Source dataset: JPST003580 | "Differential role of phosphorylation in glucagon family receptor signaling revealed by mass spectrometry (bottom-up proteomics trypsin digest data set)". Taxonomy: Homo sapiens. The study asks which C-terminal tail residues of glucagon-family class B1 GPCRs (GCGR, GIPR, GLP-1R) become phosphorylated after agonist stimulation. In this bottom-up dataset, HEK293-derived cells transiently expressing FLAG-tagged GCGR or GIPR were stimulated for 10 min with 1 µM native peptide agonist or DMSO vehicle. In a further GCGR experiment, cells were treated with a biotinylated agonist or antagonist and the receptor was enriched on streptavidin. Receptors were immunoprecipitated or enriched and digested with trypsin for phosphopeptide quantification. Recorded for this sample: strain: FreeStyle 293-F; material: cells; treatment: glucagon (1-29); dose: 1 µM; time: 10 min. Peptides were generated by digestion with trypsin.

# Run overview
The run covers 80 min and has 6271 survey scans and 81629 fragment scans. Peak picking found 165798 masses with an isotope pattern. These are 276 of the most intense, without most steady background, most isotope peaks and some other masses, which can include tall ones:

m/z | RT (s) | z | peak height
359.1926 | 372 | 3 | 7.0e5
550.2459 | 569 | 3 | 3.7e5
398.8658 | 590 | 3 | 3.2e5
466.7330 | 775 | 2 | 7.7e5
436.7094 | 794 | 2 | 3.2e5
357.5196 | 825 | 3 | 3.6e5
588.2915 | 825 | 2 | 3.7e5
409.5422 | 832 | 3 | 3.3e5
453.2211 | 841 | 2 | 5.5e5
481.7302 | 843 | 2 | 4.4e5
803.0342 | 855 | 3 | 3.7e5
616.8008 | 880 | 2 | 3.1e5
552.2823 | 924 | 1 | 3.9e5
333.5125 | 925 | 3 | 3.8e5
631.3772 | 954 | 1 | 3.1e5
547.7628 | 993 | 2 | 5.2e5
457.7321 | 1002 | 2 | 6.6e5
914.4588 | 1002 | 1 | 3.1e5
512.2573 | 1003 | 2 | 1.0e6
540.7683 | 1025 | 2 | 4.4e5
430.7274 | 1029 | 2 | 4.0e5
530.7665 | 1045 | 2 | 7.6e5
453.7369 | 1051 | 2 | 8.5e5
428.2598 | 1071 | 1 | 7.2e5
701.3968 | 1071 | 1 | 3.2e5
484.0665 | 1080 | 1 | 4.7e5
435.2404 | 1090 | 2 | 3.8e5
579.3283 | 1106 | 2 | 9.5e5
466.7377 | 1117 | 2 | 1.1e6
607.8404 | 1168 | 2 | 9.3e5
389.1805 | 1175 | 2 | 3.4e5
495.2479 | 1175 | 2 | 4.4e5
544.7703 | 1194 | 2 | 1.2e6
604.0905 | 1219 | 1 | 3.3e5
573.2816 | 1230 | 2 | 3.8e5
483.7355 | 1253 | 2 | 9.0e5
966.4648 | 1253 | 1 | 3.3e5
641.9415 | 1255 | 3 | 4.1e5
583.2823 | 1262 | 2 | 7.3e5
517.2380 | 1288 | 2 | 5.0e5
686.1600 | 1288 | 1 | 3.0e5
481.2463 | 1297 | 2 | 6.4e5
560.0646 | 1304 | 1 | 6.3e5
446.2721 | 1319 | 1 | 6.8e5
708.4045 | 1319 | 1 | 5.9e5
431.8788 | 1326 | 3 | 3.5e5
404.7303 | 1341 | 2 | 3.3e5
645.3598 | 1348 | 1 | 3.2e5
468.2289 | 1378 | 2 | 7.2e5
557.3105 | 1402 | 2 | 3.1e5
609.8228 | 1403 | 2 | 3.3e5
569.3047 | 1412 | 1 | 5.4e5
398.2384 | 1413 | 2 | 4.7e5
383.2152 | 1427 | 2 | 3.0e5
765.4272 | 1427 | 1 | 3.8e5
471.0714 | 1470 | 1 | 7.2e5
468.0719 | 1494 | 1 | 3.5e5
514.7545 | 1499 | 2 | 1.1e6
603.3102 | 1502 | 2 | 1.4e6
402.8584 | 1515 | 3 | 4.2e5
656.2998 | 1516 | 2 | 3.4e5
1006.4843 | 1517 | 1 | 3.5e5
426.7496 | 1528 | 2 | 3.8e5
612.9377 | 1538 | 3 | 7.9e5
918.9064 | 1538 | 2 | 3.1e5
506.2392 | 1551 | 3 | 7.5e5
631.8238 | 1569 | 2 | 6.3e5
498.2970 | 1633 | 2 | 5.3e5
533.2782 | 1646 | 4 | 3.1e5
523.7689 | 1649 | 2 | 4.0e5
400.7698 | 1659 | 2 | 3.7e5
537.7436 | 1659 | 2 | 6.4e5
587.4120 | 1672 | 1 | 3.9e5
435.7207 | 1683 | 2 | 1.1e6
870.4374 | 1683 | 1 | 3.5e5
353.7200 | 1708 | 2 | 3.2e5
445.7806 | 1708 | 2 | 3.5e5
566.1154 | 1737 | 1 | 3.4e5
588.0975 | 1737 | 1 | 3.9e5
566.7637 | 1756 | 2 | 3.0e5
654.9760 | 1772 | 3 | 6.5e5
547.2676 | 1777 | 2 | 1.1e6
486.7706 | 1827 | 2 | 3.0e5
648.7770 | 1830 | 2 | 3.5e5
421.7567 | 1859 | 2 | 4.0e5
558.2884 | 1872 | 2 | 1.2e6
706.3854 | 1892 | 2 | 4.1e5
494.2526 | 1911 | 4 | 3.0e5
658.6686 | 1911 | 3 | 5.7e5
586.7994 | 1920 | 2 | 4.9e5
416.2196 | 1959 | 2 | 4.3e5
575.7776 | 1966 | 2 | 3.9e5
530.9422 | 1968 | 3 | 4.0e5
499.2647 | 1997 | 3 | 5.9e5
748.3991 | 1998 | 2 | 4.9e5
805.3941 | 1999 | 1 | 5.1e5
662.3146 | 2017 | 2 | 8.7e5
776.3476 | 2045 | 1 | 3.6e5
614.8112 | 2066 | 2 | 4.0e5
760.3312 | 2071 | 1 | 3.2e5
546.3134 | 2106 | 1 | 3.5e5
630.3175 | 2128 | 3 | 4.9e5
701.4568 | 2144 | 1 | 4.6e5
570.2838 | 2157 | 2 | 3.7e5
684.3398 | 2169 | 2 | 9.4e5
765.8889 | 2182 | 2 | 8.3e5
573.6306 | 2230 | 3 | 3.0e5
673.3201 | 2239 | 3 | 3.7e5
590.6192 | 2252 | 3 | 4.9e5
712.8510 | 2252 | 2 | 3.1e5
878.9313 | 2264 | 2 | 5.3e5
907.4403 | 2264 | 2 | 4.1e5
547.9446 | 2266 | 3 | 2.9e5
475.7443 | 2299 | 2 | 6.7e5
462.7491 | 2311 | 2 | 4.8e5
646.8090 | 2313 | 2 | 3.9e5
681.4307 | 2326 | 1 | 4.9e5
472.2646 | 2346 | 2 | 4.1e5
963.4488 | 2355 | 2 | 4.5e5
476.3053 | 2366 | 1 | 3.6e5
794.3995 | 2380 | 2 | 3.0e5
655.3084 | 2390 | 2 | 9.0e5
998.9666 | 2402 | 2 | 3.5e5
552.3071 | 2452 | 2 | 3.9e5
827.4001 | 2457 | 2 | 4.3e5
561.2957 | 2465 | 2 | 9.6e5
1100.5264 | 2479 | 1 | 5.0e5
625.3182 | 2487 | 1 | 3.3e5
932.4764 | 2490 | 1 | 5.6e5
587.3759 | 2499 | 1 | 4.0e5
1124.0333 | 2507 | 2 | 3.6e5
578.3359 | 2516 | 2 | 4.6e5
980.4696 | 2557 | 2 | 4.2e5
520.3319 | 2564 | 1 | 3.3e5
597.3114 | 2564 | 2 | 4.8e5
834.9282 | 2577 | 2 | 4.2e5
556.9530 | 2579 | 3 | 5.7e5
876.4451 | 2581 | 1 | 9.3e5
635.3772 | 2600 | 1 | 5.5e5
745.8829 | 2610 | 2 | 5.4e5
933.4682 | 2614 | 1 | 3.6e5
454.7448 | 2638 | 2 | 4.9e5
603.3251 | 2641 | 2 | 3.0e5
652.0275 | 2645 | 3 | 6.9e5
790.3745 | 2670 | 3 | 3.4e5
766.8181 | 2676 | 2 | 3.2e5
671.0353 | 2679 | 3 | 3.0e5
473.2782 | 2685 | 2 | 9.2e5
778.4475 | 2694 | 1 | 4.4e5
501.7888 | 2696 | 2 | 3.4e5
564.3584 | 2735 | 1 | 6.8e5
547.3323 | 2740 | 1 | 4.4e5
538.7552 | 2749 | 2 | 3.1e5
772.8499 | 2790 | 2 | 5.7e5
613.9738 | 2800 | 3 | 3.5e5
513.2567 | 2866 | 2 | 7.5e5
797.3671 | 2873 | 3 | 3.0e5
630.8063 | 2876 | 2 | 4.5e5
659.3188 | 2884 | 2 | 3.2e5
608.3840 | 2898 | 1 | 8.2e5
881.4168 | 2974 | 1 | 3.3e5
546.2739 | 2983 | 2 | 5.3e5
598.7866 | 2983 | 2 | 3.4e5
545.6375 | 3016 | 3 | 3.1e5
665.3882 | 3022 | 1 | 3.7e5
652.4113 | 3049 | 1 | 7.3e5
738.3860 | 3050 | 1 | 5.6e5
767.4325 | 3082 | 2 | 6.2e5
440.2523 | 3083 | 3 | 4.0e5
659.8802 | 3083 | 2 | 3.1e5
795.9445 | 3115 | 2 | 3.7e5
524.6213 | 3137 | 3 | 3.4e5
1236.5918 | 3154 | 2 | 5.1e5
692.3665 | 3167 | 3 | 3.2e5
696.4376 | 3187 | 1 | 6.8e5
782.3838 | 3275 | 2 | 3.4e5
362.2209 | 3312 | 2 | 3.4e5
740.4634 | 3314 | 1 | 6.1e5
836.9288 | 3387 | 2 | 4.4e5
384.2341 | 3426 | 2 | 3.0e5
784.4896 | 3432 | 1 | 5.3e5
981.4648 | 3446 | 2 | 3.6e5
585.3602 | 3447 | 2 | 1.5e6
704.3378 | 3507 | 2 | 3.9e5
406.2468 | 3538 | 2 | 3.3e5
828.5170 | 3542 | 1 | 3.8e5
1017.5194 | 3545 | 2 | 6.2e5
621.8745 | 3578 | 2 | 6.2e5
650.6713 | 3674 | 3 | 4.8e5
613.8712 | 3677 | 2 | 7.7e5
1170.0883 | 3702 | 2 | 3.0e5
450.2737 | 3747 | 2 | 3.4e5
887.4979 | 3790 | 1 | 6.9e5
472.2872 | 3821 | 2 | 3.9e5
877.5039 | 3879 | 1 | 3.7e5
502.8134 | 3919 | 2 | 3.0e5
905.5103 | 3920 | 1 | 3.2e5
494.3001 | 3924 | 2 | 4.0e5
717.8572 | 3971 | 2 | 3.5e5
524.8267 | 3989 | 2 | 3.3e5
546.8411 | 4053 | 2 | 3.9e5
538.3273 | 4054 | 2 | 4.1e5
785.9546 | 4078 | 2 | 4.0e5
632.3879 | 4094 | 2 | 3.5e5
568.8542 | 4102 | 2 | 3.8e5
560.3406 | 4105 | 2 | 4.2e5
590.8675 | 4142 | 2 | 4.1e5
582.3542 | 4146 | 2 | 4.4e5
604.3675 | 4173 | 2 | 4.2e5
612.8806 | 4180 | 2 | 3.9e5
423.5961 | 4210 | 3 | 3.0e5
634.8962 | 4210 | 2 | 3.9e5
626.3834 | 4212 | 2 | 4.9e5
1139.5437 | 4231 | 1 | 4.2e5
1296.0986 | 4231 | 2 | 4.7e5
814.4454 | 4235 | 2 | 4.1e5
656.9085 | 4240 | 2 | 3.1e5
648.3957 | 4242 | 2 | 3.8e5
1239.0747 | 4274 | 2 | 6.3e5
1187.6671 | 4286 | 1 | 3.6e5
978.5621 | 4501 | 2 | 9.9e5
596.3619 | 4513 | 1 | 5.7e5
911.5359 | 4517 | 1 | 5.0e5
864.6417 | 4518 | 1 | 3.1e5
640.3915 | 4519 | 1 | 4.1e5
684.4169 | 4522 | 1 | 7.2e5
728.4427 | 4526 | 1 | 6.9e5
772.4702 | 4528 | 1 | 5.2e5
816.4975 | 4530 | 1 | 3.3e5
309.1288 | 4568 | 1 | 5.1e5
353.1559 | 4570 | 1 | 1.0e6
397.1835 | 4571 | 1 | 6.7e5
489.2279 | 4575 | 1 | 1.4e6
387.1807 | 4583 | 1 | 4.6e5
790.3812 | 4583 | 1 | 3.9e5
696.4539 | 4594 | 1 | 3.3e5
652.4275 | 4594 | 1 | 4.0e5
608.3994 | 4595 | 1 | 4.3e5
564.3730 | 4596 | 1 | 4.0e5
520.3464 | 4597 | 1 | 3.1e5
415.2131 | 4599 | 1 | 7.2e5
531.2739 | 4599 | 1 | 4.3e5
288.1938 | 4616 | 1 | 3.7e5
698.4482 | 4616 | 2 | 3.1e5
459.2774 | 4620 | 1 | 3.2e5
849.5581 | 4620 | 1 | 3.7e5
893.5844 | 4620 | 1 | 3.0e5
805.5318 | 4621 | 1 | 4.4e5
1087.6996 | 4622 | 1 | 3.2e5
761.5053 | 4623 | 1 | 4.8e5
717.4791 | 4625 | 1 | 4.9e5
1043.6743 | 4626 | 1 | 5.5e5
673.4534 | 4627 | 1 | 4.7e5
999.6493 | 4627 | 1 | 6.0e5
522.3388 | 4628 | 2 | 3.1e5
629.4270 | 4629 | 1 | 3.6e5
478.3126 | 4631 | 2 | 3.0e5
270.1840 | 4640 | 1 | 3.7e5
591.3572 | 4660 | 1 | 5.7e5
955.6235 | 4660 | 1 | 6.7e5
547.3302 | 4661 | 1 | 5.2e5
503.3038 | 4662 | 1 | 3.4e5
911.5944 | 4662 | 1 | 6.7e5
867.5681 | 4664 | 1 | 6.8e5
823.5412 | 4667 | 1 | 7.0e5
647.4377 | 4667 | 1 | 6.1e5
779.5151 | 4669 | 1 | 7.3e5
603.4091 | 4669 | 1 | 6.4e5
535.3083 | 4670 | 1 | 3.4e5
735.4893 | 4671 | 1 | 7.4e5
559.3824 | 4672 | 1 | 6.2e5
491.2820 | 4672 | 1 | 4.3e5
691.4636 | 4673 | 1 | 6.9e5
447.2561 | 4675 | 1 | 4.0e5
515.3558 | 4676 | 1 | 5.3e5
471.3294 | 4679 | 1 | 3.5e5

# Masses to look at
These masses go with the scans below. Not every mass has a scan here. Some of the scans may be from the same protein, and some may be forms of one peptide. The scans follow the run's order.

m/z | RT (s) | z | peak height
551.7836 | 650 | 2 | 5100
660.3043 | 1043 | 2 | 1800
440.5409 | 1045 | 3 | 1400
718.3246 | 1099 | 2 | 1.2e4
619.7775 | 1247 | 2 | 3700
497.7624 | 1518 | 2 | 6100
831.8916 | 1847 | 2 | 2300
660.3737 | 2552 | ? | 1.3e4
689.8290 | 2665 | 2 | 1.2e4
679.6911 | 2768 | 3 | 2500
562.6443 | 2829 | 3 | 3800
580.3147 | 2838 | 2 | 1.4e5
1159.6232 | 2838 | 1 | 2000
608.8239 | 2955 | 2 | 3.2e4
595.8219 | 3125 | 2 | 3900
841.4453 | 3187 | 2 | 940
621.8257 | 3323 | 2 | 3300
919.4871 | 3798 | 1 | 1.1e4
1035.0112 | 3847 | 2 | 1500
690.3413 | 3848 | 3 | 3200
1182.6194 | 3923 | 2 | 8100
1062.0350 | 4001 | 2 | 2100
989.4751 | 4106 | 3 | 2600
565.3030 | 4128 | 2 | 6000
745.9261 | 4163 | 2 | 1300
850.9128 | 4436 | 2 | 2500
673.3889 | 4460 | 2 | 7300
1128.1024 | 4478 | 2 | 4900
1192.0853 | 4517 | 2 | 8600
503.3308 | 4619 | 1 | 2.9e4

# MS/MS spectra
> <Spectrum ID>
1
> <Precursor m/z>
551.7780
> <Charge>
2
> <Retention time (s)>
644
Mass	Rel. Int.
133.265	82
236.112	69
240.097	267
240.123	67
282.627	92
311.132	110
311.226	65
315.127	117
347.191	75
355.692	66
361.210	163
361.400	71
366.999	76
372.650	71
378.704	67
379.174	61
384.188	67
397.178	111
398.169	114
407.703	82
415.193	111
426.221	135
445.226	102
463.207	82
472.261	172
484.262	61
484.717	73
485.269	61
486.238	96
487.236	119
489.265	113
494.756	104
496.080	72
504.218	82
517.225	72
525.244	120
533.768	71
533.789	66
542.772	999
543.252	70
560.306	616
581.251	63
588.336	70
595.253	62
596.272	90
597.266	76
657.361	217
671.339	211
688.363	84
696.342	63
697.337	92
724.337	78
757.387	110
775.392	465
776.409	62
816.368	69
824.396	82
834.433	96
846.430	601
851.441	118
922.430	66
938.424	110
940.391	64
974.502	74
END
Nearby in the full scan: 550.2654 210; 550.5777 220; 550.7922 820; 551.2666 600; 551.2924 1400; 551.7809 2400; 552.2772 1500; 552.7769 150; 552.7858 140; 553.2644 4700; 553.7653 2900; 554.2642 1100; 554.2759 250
Ions assigned: y3+ 361.210, y4+ 489.265, y5+ 560.306, y6+ 688.363, y7+ 775.392, y8+ 846.430, y9+ 974.502, b4+ 415.193, b5+ 543.252, y6-NH3+ 671.339, y7-H2O+ 757.387, b2-NH3+ 240.097, b3-NH3+ 311.132, b4-H2O+ 397.178, b4-NH3+ 398.169, b5-H2O+ 525.244, b6-H2O+ 596.272, b6-NH3+ 597.266, b7-H2O+ 724.337, b8-NH3+ 824.396, b9-H2O+ 938.424, p-H2O++ 542.772
ID: QQASQAQVDK, 99%

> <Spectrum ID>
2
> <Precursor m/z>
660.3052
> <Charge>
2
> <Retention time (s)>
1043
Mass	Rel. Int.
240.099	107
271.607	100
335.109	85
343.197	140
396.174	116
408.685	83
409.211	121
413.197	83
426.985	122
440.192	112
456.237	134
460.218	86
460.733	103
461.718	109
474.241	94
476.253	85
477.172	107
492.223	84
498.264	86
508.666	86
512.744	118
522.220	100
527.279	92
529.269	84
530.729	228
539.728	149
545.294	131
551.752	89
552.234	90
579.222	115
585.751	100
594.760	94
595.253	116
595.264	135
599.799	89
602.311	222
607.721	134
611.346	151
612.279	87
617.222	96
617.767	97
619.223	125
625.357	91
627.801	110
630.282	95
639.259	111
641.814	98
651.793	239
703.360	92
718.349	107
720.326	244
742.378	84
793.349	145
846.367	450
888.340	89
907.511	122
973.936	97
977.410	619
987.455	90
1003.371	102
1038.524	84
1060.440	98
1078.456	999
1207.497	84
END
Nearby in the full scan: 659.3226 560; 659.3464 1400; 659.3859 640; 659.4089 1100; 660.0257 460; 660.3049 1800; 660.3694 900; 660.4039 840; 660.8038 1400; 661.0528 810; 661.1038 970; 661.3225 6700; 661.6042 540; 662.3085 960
Ions assigned: y8+ 977.410, y9+ 1078.456, y9++ 539.728, b3+ 343.197, b4+ 474.241, b7+ 846.367, y9-H2O+ 1060.440, y9-H2O++ 530.729, y10-H2O++ 594.760, y10-NH3++ 595.253, p-NH3++ 651.793, y10-H2O++ 13C 595.264
ID: LQTMEDQGNQR, 99%

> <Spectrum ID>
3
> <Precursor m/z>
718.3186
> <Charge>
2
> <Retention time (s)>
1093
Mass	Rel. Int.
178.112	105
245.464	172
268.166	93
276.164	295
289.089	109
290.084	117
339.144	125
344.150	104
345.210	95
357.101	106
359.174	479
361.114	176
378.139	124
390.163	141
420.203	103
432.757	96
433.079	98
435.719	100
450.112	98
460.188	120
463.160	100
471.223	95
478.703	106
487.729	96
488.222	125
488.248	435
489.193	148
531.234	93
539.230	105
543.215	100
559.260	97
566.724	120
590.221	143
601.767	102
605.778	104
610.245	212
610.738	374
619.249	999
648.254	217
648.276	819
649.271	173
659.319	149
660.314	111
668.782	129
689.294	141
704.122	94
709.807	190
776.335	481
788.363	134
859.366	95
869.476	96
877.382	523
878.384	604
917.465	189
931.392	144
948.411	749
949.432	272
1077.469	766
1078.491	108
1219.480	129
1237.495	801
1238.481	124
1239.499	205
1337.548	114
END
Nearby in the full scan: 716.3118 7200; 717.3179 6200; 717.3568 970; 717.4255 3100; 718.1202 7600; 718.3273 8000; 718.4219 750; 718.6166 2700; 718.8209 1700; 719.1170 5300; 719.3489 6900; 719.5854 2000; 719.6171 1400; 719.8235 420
Ions assigned: y2+ 276.164, y4+ 488.248, y5+ 648.276, y6+ 776.335, y7+ 877.382, y8+ 948.411, y9+ 1077.469, y9++ 539.230, y10+ 1237.495, y10++ 619.249, y11++ 668.782, b3+ 359.174, b4+ 488.222, b5+ 559.260, b6+ 660.314, b7+ 788.363, y4-NH3+ 471.223, y7-H2O+ 859.366, y8-NH3+ 931.392, y10-H2O+ 1219.480, y10-H2O++ 610.245, y10-NH3++ 610.738, p-NH3++ 709.807, internal-VC[Carbamidomethyl]EA 460.188
ID: VVC[Carbamidomethyl]EATQC[Carbamidomethyl]PDTR, 99%

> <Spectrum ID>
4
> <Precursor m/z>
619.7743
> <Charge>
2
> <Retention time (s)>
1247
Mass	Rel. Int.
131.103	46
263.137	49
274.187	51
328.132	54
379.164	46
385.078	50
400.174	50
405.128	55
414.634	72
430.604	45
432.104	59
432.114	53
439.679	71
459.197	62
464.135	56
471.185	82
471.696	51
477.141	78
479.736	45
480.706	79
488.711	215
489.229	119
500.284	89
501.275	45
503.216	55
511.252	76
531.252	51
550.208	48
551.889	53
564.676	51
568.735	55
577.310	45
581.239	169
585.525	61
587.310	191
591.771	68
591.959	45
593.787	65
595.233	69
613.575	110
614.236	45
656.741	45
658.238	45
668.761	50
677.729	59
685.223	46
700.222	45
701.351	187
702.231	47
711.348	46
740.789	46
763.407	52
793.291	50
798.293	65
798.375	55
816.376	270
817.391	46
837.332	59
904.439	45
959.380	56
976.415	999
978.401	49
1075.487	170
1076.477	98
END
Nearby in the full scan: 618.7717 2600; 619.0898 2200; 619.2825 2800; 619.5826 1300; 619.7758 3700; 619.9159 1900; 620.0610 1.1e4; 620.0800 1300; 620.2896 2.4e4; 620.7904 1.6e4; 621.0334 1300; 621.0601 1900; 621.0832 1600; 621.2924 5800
Ions assigned: y2+ 274.187, y4+ 500.284, y5+ 587.310, y6+ 701.351, y7+ 816.376, y8+ 976.415, y8++ 488.711, y9+ 1075.487, b2+ 263.137, y7-H2O+ 798.375, y8-NH3+ 959.380, internal-C[Carbamidomethyl]DNS 477.141
ID: YVC[Carbamidomethyl]DNSPEVR, 99%

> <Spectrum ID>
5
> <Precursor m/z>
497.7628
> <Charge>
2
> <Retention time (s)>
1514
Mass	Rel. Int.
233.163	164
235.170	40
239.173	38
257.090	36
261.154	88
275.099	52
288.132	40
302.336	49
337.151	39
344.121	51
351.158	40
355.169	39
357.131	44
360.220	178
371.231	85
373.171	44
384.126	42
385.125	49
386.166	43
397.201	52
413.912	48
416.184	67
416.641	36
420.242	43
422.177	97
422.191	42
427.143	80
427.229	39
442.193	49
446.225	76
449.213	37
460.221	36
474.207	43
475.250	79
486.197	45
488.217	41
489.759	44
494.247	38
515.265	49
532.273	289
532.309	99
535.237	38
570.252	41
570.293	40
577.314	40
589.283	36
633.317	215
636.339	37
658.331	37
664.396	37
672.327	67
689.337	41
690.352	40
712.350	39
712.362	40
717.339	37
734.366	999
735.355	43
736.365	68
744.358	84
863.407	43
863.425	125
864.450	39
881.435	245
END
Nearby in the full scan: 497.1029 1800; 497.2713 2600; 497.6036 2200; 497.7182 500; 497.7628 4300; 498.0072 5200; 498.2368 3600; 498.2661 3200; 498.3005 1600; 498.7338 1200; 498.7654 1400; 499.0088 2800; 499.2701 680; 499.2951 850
Ions assigned: y2+ 261.154, y3+ 360.220, y4+ 475.250, y5+ 532.273, y6+ 633.317, y8+ 881.435, b7+ 734.366, y7-NH3+ 717.339, y8-H2O+ 863.425, a2+ 233.163, internal-TGDV 373.171, internal-GDVN 386.166
ID: IFTTGDVNK, 99%

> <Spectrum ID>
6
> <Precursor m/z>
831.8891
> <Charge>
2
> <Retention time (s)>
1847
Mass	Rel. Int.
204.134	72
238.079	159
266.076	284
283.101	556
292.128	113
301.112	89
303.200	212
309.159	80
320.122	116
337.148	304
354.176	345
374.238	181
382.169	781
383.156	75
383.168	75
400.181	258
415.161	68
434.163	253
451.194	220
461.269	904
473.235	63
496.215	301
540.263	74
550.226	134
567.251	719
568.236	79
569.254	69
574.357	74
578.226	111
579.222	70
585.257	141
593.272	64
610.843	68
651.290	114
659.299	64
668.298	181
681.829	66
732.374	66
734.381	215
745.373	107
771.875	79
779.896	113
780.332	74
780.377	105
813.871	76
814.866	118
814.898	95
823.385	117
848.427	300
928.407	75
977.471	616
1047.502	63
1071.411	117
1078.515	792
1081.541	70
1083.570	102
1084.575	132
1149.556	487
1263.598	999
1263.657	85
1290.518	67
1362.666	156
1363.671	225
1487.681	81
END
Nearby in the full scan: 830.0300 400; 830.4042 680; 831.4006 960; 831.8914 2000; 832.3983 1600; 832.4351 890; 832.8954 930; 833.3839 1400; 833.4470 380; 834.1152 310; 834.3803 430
Ions assigned: y2+ 204.134, y3+ 303.200, y4+ 374.238, y5+ 461.269, y6+ 574.357, y7+ 734.381, y8+ 848.427, y9+ 977.471, y10+ 1078.515, y11+ 1149.556, y12+ 1263.598, y13+ 1362.666, y13++ 681.829, b2+ 301.112, b3+ 400.181, b5+ 585.257, b2-H2O+ 283.101, b3-H2O+ 382.169, b3-NH3+ 383.156, b4-H2O+ 496.215, b5-H2O+ 567.251, b5-NH3+ 568.236, b6-H2O+ 668.298, b9-H2O+ 1071.411, p-NH3++ 823.385, y13+ 13C 1363.671
ID: E[Carbamidomethyl]NVNATENC[Carbamidomethyl]ISAVGK, 50%

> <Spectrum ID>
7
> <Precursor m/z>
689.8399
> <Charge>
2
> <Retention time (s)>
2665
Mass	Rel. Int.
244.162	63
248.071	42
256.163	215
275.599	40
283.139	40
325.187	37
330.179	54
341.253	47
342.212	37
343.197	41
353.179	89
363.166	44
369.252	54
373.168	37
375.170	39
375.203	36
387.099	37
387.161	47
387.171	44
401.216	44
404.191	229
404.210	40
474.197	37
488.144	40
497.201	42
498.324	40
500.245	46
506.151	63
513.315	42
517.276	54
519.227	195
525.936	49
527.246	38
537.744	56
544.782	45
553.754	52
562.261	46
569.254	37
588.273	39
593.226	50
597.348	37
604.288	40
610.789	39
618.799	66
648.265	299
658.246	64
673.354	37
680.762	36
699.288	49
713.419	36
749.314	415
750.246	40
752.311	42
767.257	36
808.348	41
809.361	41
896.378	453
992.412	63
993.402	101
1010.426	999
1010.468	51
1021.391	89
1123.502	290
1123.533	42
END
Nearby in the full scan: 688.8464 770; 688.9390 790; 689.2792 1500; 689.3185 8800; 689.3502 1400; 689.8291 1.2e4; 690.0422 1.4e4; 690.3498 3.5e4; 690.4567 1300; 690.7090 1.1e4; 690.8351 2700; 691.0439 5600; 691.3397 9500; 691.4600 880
Ions assigned: y2+ 244.162, y3+ 404.191, y4+ 519.227, y5+ 648.265, y6+ 749.314, y7+ 896.378, y8+ 1010.426, y9+ 1123.502, y9++ 562.261, y10++ 618.799, b3+ 256.163, b4+ 369.252, y3-NH3+ 387.171, y8-H2O+ 992.412, y8-NH3+ 993.402, y8-NH3++ 497.201, y9-NH3++ 553.754, a4+ 341.253, internal-NFT 363.166, internal-INF 375.203, internal-TEDC[Carbamidomethyl] 506.151
ID: AALINFTEDC[Carbamidomethyl]PK, 99%

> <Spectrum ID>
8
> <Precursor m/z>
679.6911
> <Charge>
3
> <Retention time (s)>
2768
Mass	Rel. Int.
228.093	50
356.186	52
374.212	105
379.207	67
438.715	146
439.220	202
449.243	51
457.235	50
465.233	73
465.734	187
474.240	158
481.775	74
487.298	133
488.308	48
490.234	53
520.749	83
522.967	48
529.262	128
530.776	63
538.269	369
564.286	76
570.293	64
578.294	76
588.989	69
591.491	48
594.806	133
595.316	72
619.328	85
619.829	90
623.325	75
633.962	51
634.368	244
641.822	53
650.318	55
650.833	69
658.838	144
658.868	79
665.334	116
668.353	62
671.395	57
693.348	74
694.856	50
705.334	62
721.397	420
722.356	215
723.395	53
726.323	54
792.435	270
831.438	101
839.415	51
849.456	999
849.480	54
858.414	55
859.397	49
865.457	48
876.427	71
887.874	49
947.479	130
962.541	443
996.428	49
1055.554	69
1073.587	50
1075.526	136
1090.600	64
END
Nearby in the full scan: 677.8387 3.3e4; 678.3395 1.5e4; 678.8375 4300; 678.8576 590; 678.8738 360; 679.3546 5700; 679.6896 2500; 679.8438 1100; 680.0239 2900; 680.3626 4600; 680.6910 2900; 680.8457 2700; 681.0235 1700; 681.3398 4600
Ions assigned: y3+ 374.212, y4+ 487.298, y5+ 634.368, y6+ 721.397, y7+ 792.435, y8+ 849.456, y9+ 962.541, y9++ 481.775, y10+ 1090.600, b3+ 379.207, b7+ 665.334, b8+ 722.356, b10+ 876.427, b10++ 438.715, b11+ 947.479, b11++ 474.240, b12+ 1075.526, b12++ 538.269, b13++ 594.806, b14++ 623.325, b15++ 658.838, y8-H2O+ 831.438, y10-NH3+ 1073.587, b5-NH3+ 490.234, b8-NH3+ 705.334, b10-H2O+ 858.414, b10-NH3+ 859.397, b11-H2O++ 465.233, b12-H2O++ 529.262, b15-NH3++ 650.318, b16-H2O++ 693.348
ID: QHLGATGGPGAQLGASFLQAR, 99%

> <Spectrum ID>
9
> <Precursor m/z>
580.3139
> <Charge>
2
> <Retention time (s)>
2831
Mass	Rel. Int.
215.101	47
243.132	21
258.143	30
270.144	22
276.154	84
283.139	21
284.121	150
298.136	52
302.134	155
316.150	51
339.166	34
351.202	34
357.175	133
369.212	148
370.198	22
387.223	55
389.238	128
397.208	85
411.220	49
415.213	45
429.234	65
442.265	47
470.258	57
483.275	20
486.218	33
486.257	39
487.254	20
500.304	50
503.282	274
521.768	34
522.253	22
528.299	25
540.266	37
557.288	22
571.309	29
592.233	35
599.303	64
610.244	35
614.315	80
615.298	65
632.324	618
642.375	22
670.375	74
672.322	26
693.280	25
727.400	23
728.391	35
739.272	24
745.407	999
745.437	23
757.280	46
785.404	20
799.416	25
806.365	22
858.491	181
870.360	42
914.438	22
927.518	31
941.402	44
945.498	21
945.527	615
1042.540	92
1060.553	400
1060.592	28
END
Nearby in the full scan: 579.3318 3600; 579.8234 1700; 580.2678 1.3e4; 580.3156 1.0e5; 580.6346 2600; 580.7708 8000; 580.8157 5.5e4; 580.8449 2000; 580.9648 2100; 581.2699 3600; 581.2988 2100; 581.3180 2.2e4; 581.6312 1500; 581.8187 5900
Ions assigned: y2+ 276.154, y3+ 389.238, y4+ 503.282, y5+ 632.324, y6+ 745.407, y7+ 858.491, y8+ 945.527, y9+ 1060.553, b2+ 215.101, b3+ 302.134, b4+ 415.213, b5+ 528.299, y2-H2O+ 258.143, y4-NH3+ 486.257, y5-H2O+ 614.315, y5-NH3+ 615.298, y6-H2O+ 727.400, y6-NH3+ 728.391, y8-H2O+ 927.518, y9-H2O+ 1042.540, y9-H2O++ 521.768, b3-H2O+ 284.121, b4-H2O+ 397.208, a4+ 387.223, a5+ 500.304, p-H2O++ 571.309, internal-LE 243.132, internal-DSL 316.150, internal-LEN-H2O 339.166, internal-LEN 357.175, internal-DSLL 429.234, internal-LLEN 470.258, internal-ENLE 486.218
ID: VDSLLENLEK, 99%

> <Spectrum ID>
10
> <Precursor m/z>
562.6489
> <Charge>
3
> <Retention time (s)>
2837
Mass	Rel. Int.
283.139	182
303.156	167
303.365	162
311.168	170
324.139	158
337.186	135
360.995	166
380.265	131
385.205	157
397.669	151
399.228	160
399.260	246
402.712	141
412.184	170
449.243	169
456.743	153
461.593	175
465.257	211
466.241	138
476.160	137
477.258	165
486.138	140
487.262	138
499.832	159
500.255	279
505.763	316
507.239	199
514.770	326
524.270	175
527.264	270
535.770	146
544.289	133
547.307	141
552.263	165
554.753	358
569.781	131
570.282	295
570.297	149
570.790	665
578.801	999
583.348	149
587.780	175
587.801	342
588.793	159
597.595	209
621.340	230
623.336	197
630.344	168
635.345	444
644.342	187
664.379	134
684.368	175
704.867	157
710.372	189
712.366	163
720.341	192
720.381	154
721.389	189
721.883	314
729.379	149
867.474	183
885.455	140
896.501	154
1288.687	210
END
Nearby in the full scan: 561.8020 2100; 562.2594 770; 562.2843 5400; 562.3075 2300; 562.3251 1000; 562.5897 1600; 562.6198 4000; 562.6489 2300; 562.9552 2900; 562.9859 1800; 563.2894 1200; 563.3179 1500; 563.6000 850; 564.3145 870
Ions assigned: y4+ 399.260, b9++ 465.257, b11++ 544.289, b12++ 587.801, b13++ 644.342, b15++ 721.389, b6-NH3++ 303.156, b9-NH3++ 456.743, b10-NH3++ 500.255, b11-NH3++ 535.770, b12-H2O++ 578.801, b13-H2O++ 635.345, b14-NH3++ 684.368, b15-H2O++ 712.366
ID: QVASHVGLHSASIPGIL, 35%

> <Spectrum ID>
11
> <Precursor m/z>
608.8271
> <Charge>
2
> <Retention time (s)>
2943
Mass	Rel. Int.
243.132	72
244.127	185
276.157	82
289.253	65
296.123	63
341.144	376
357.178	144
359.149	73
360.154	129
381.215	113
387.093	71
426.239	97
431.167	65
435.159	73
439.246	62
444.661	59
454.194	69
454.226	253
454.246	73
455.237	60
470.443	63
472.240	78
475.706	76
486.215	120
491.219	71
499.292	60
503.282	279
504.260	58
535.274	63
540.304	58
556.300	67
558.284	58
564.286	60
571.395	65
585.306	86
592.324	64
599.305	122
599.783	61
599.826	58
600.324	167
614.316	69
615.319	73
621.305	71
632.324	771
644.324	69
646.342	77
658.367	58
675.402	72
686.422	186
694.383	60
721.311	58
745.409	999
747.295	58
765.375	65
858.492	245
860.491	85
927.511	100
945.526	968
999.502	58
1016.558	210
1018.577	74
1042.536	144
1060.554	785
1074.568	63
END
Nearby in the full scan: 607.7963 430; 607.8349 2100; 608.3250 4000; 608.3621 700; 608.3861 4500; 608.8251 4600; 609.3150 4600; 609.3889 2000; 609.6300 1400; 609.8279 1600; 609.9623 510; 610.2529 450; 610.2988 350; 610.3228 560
Compared with scan 9, this peptide measures about 57.03 Da heavier. The peaks in common include that scan's y2+, y4+, y5+, y6+, y7+, y8+ and y9+. Moved by the same mass: scan 9's b4+ to 472.240.
Ions assigned: y2+ 276.157, y4+ 503.282, y5+ 632.324, y6+ 745.409, y7+ 858.492, y8+ 945.526, y9+ 1060.554, b4+ 472.240, y5-H2O+ 614.316, y8-H2O+ 927.511, y9-H2O+ 1042.536, b3-H2O+ 341.144, b4-H2O+ 454.226, a2+ 244.127, internal-LE 243.132, internal-LEN 357.178
ID: [Carbamidomethyl]-VDSLLENLEK, 85%

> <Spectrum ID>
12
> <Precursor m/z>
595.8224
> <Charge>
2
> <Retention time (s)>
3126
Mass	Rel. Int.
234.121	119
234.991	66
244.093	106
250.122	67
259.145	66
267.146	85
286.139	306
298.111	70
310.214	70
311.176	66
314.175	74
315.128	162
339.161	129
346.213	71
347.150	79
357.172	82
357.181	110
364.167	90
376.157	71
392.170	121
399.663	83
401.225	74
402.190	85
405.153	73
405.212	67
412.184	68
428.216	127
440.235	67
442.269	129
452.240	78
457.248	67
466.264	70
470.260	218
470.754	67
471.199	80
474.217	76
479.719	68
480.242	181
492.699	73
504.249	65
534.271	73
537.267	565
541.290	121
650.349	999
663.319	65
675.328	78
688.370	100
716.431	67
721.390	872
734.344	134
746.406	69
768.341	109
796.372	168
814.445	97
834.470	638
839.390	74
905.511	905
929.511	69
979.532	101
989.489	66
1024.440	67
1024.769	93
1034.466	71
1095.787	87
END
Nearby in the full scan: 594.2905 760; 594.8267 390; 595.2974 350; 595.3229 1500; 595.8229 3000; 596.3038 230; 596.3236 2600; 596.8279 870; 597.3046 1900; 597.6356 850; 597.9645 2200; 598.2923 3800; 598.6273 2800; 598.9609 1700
Ions assigned: y4+ 480.242, y5+ 537.267, y6+ 650.349, y7+ 721.390, y8+ 834.470, y9+ 905.511, b3+ 286.139, b4+ 357.172, b5+ 470.260, b6+ 541.290, y3-H2O+ 405.212, b4-H2O+ 339.161, a5+ 442.269, internal-GGE 244.093
ID: GDIALAIGGEFK, 99%

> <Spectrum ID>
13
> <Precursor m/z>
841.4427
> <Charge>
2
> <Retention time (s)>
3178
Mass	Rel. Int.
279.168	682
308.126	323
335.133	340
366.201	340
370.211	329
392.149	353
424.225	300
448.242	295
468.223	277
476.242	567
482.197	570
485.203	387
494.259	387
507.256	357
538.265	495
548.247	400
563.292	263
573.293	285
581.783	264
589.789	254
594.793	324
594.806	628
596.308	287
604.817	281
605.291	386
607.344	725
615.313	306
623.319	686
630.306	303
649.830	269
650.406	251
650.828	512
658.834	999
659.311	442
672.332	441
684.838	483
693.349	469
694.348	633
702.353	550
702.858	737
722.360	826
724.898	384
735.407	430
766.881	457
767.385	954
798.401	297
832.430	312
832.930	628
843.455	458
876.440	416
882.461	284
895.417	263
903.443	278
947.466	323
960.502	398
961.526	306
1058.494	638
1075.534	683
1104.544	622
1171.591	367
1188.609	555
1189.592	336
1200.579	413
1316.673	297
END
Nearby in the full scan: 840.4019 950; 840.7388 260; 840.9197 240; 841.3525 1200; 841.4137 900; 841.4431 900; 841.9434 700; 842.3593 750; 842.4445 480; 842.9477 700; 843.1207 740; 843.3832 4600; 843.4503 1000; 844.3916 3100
Relative to scan 8, this peptide measures about 355.18 Da lighter. Recurring here: that scan's b8+, b10+, b11+, b12+, b12++, b13++, b14++ and b15++. Shifted by that mass: that scan's y10+ to 735.407 (y7+ here).
Ions assigned: y2+ 279.168, y3+ 366.201, y5+ 494.259, y6+ 607.344, y7+ 735.407, y10+ 960.502, b8+ 722.360, b10+ 876.440, b11+ 947.466, b12+ 1075.534, b12++ 538.265, b13+ 1188.609, b13++ 594.806, b14++ 623.319, b15+ 1316.673, b15++ 658.834, b16++ 702.353, y5-H2O+ 476.242, b12-NH3+ 1058.494, b13-NH3+ 1171.591, b15-H2O++ 649.830, b16-H2O++ 693.349, b17-H2O++ 766.881, b17-NH3++ 767.385, p-H2O++ 832.430, p-NH3++ 832.930, b16++ 13C 702.858
ID: QHLGATGGPGAQLGASFL, 80%

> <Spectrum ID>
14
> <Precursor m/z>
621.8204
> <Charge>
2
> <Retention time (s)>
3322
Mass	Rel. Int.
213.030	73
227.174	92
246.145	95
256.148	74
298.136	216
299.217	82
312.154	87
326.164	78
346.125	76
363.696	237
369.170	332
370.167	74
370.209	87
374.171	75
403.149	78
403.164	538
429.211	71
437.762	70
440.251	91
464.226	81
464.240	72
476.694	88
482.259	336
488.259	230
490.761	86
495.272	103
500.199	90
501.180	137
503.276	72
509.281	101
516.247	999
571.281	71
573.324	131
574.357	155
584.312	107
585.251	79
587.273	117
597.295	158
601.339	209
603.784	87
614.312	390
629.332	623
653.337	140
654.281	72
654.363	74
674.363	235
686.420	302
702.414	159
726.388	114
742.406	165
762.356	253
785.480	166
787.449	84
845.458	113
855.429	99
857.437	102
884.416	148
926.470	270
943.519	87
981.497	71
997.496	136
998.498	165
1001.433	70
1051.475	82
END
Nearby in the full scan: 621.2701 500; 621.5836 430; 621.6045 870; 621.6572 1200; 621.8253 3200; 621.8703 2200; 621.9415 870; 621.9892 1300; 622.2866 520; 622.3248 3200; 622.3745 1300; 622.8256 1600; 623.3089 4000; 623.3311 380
Ions assigned: y2+ 246.145, y6+ 614.312, b3+ 403.164, b4+ 516.247, b5+ 629.332, b6+ 726.388, b7+ 855.429, b8+ 926.470, b9+ 997.496, y4-H2O+ 370.209, y6-NH3+ 597.295, a5+ 601.339, internal-PEAAI 482.259, b9+ 13C 998.498
ID: IC[Carbamidomethyl]ELLPEAAIN, 99%

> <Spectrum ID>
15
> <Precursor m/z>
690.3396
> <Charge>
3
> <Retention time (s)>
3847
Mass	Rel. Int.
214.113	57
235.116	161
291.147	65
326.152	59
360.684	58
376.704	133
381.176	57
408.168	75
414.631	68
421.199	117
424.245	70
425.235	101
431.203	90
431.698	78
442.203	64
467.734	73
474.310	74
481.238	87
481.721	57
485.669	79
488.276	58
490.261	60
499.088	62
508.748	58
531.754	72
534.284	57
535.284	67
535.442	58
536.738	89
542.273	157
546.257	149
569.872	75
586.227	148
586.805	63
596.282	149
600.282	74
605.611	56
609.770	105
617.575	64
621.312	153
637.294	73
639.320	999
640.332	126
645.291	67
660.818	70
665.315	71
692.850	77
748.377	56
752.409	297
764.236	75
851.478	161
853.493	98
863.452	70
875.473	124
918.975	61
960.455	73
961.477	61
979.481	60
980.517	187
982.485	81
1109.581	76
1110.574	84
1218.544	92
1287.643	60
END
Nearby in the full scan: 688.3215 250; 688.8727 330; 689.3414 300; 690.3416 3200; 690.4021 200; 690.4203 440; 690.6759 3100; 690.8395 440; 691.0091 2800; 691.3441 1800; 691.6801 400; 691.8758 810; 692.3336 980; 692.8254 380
Ions assigned: y4+ 542.273, y5+ 639.320, y6+ 752.409, y6++ 376.704, y7+ 851.478, y8+ 980.517, y9+ 1109.581, y16++ 961.477, b7++ 431.203, b8+ 960.455, b10+ 1218.544, b10++ 609.770, b16++ 982.485, y5-H2O+ 621.312, b9-NH3++ 536.738, internal-PH 235.116, internal-PHW 421.199, internal-LPHW 534.284, internal-PDC[Carbamidomethyl]VN 586.227
ID: FKPDC[Carbamidomethyl]VNVEEVLPHWLS, 99%

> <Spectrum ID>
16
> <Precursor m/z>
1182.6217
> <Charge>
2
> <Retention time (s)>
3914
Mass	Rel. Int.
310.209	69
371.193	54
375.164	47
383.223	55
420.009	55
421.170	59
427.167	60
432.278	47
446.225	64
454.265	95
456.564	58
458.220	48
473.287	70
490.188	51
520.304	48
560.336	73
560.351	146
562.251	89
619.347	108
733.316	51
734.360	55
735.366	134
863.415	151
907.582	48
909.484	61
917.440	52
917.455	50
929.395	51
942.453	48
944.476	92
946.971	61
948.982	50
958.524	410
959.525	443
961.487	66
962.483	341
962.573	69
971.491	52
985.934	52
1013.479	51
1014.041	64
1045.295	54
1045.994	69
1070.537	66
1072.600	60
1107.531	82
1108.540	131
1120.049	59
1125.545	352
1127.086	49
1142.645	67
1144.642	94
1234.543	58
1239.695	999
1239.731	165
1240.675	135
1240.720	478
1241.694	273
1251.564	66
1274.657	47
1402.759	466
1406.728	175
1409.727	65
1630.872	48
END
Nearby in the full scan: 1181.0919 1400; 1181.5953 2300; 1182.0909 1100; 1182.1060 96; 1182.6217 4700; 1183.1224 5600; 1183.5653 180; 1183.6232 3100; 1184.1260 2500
Ions assigned: y4+ 432.278, y5+ 560.336, y9+ 958.524, y11+ 1142.645, y12+ 1239.695, y13+ 1402.759, y15+ 1630.872, y17++ 946.971, b6+ 619.347, b7+ 734.360, b8+ 863.415, b9+ 962.483, b10+ 1125.545, b13+ 1406.728, b4-H2O+ 383.223, b5-H2O+ 454.265, b9-H2O+ 944.476, b10-H2O+ 1107.531, internal-SAFD 421.170, y9+ 13C 959.525
ID: LLSSAFDEVYPALPSDVQTAIK, 90%

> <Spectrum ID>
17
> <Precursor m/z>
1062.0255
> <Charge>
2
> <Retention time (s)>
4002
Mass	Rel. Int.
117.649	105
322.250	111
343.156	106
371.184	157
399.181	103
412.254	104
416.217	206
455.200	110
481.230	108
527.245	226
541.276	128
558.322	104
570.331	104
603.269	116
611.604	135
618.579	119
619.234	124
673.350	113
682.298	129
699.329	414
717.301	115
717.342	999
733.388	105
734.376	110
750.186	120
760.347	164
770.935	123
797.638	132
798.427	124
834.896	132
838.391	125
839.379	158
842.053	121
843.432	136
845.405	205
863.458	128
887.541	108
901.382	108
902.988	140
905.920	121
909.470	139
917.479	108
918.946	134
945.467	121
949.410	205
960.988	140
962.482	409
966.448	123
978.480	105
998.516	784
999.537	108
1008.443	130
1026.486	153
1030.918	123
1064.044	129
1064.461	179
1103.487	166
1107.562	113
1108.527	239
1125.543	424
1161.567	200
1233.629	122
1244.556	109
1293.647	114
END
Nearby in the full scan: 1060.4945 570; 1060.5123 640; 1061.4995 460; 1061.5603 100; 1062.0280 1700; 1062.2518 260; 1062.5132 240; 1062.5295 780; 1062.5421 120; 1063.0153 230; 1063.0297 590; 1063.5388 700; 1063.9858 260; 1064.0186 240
Relative to scan 16, the neutral mass is about 241.19 Da lighter. The peaks in common include that scan's b7+, b9+ and b10+. Shifted by that mass: that scan's y9+ to 717.342 (y7+ here), y12+ to 998.516 (y10+ here), y13+ to 1161.567 (y11+ here).
Ions assigned: y7+ 717.342, y10+ 998.516, y11+ 1161.567, b7+ 734.376, b9+ 962.482, b10+ 1125.543, b12+ 1293.647, y6-NH3+ 603.269, y7-H2O+ 699.329, b8-H2O+ 845.405, internal-PSDVQ 527.245
ID: LLSSAFDEVYPALPSDVQTA, 90%

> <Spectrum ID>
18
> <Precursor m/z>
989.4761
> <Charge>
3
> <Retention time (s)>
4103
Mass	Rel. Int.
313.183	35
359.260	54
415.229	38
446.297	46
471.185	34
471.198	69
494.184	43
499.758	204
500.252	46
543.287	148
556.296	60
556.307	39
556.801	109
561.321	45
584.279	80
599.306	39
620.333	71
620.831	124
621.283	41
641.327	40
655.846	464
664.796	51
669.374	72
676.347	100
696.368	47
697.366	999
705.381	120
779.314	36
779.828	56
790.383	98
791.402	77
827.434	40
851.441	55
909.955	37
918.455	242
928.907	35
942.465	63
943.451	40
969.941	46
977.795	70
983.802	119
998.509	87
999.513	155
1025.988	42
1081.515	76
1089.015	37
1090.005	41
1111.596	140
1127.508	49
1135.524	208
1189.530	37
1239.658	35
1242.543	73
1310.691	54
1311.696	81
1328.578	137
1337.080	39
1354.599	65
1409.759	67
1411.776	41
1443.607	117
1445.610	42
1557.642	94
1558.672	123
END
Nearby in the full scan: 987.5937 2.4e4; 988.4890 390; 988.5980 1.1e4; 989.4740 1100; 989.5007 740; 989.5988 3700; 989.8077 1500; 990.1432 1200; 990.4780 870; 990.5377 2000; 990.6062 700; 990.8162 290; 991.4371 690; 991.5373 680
Ions assigned: y3+ 359.260, y4+ 446.297, y5+ 561.321, y6+ 676.347, y7+ 790.383, y8+ 918.455, y9+ 1081.515, y10++ 621.283, y11+ 1328.578, y11++ 664.796, y12+ 1443.607, y13+ 1557.642, y13++ 779.314, y20++ 1135.524, b4+ 471.198, b5+ 584.279, b6+ 697.366, b8+ 851.441, b9+ 998.509, b9++ 499.758, b10+ 1111.596, b10++ 556.296, b11+ 1239.658, b11++ 620.333, b12+ 1310.691, b12++ 655.846, b13+ 1409.759, b13++ 705.381, b17++ 943.451, b19++ 1089.015, b13-H2O++ 696.368, a6+ 669.374, p-NH3+++ 983.802, b12+ 13C 1311.696
ID: HFADLLPGFLQAVNDSC[Carbamidomethyl]YQNDDSVLK, 99%

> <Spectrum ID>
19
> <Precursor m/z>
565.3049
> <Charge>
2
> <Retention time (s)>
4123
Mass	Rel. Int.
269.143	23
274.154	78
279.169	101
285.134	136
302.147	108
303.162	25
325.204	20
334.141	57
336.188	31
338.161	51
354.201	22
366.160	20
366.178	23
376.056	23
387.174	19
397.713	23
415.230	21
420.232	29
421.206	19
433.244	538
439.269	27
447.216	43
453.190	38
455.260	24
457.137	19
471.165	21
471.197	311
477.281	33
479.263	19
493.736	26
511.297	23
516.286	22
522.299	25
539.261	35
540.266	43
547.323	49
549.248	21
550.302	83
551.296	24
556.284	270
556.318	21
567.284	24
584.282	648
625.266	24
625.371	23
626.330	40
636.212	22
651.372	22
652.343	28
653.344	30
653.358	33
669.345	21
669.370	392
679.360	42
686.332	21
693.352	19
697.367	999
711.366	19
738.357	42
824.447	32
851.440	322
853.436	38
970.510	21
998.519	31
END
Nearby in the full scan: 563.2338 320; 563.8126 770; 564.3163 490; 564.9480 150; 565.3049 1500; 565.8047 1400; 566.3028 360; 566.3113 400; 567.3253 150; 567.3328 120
Compared with scan 18, this peptide measures about 1836.81 Da lighter. The peaks in common include scan 18's b4+, b5+, b6+, b8+ and b9+.
Ions assigned: y2+ 279.169, y3+ 336.188, y4+ 433.244, b2+ 285.134, b4+ 471.197, b5+ 584.282, b6+ 697.367, b7++ 397.713, b8+ 851.440, b9+ 998.519, y4-H2O+ 415.230, b3-H2O+ 338.161, b4-H2O+ 453.190, b6-H2O+ 679.360, a5+ 556.284, a6+ 669.370, a9+ 970.510, internal-PGF 302.147, internal-FAD 334.141
ID: HFADLLPGFL, 99%

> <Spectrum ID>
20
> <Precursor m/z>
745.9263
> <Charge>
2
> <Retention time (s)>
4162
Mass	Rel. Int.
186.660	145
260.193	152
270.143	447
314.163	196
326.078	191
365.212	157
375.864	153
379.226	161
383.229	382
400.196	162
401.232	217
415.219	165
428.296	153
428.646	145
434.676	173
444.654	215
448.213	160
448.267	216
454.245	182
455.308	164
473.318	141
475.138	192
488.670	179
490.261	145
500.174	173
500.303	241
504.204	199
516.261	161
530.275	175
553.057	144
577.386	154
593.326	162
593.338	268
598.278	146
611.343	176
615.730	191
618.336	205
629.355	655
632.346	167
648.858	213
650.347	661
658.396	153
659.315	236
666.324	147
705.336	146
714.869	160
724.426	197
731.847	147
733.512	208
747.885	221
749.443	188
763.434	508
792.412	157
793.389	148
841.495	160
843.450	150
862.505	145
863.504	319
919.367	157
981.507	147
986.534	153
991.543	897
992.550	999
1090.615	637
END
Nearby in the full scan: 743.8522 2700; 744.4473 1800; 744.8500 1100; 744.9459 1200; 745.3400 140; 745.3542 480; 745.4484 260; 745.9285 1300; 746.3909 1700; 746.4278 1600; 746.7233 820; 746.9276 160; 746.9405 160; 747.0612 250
Ions assigned: y2+ 260.193, y5+ 593.326, y6+ 650.347, y7+ 763.434, y8+ 862.505, y9+ 991.543, y10+ 1090.615, b4+ 401.232, b5+ 500.303, b6+ 629.355, b8+ 841.495, y6-H2O+ 632.346, y11-H2O++ 593.338, b3-H2O+ 270.143, b4-H2O+ 383.229, b6-H2O+ 611.343, y9+ 13C 992.550
ID: VSTLVEVLGGEFLK, 99%

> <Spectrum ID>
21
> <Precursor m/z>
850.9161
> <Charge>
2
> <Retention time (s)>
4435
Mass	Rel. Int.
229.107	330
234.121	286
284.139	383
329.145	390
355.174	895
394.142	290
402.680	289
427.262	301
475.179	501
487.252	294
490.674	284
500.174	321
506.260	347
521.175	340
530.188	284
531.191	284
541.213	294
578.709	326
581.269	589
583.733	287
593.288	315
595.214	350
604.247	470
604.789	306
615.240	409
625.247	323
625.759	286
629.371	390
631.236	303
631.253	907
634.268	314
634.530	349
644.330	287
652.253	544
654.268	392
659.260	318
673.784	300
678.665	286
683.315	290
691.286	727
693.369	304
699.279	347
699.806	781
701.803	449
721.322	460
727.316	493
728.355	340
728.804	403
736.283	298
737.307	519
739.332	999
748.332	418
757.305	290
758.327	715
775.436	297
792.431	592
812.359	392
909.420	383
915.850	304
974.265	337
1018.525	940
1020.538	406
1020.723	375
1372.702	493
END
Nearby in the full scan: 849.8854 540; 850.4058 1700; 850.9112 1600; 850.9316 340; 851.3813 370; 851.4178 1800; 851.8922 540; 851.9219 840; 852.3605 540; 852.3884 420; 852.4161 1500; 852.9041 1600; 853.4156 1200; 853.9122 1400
Ions assigned: y2+ 329.145, y5+ 683.315, y6+ 812.359, y7+ 909.420, b6+ 693.369, b7+ 792.431, b9+ 1018.525, b12+ 1372.702
ID: YPGVIYVPEPWAFY, 60%

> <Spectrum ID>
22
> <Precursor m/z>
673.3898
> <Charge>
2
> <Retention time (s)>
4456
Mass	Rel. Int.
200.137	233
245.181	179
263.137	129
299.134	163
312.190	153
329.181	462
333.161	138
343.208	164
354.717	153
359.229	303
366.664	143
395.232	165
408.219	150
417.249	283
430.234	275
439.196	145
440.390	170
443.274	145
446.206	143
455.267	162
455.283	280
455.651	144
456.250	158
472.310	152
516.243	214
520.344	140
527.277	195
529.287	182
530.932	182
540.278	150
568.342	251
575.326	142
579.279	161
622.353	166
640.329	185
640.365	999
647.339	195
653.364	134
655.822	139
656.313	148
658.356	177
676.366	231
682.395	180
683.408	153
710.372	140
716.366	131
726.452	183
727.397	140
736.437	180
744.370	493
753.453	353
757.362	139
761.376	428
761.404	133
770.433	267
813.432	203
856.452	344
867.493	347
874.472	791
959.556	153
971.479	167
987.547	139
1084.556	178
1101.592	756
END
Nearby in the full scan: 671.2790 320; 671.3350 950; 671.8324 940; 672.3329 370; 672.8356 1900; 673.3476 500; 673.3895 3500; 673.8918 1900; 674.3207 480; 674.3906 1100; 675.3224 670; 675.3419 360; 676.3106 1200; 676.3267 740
Ions assigned: y2+ 245.181, y3+ 359.229, y4+ 472.310, b6+ 647.339, b7+ 761.376, b8+ 874.472, b9+ 987.547, b10+ 1101.592, y4-NH3+ 455.283, b8-H2O+ 856.452, b10-NH3+ 1084.556, a9+ 959.556, internal-PLT 312.190, internal-TNL 329.181, internal-PLTTN 527.277, internal-PLTTNL 640.365
ID: FSPLTTNLINLL, 70%

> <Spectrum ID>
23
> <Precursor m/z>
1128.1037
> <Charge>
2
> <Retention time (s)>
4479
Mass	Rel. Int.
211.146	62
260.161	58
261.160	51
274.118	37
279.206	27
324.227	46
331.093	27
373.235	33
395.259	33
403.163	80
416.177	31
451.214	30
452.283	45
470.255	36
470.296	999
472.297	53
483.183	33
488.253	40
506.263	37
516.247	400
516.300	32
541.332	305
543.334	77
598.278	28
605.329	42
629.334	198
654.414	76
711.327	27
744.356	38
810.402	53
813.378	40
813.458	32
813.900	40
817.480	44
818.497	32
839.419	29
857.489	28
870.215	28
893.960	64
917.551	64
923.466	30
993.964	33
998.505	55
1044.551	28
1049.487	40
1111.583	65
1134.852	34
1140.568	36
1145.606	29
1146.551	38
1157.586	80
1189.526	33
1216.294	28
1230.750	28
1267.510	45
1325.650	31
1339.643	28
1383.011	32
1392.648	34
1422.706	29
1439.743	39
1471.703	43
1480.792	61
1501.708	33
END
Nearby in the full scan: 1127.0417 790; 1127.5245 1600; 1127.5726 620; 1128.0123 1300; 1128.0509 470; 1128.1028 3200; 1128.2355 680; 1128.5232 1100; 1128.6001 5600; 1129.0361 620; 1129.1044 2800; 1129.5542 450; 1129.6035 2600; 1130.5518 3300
Against scan 14, this peptide measures about 1012.57 Da heavier. Shared peaks include that scan's b3+, b4+ and b5+.
Ions assigned: y2+ 260.161, y4+ 470.296, y5+ 541.332, y6+ 654.414, y7+ 817.480, y10+ 1145.606, b2+ 274.118, b3+ 403.163, b4+ 516.247, b5+ 629.334, b12+ 1339.643, y4-H2O+ 452.283, a4+ 488.253, internal-LLP 324.227
ID: IC[Carbamidomethyl]ELLPEAAINDVYLAPLLQ, 99%

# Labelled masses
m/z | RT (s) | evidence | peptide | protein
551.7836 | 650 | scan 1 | QQASQAQVDK | KPNB1
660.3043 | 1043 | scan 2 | LQTMEDQGNQR | IPO5
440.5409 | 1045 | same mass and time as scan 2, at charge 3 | LQTMEDQGNQR | IPO5
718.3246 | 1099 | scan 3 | VVC[Carbamidomethyl]EATQC[Carbamidomethyl]PDTR | KPNB1
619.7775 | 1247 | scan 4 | YVC[Carbamidomethyl]DNSPEVR | IPO5
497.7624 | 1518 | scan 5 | IFTTGDVNK | SLC25A24
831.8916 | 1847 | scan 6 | E[Carbamidomethyl]NVNATENC[Carbamidomethyl]ISAVGK (only a guess) | IPO5, if the peptide is right
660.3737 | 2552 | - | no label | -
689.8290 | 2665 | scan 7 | AALINFTEDC[Carbamidomethyl]PK | IPO5
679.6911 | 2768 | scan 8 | QHLGATGGPGAQLGASFLQAR | CLN6
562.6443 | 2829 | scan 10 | QVASHVGLHSASIPGIL (only a guess) | PRPF19, if the peptide is right
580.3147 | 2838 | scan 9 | VDSLLENLEK | HNRNPC (or a close relative)
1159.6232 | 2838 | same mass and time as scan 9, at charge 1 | VDSLLENLEK | HNRNPC (or a close relative)
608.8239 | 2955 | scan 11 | [Carbamidomethyl]-VDSLLENLEK | HNRNPC (or a close relative)
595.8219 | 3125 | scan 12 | GDIALAIGGEFK | KPNB1
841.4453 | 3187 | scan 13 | QHLGATGGPGAQLGASFL (uncertain) | CLN6, if the peptide is right
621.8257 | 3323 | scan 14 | IC[Carbamidomethyl]ELLPEAAIN | KPNB1
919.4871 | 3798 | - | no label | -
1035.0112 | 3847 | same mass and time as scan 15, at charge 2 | FKPDC[Carbamidomethyl]VNVEEVLPHWLS | IPO5
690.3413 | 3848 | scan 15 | FKPDC[Carbamidomethyl]VNVEEVLPHWLS | IPO5
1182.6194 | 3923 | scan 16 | LLSSAFDEVYPALPSDVQTAIK | IPO5
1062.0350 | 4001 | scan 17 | LLSSAFDEVYPALPSDVQTA | IPO5
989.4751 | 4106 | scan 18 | HFADLLPGFLQAVNDSC[Carbamidomethyl]YQNDDSVLK | IPO5
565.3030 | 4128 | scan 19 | HFADLLPGFL | IPO5
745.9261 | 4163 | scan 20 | VSTLVEVLGGEFLK | KPNB1
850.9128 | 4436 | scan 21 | YPGVIYVPEPWAFY (uncertain) | CLN6, if the peptide is right
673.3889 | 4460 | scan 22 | FSPLTTNLINLL (uncertain) | ATP5PO, if the peptide is right
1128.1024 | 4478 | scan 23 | IC[Carbamidomethyl]ELLPEAAINDVYLAPLLQ | KPNB1
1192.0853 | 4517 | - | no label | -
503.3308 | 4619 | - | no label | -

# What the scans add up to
- Scans 1, 3, 12, 14, 20 and 23: 6 peptides of Importin subunit beta-1 (KPNB1, Q14974). These scans cover residues 221-232, 435-454, 632-645, 718-729 and 740-749 of its 876 residues.
- Scans 2, 4, 7, 15, 16, 17, 18 and 19: 8 peptides of Importin-5 (IPO5, O00410). These scans cover residues 69-90, 213-238, 447-457, 464-475, 913-922 and 982-998 of its 1097 residues. Scan 6 may belong here too.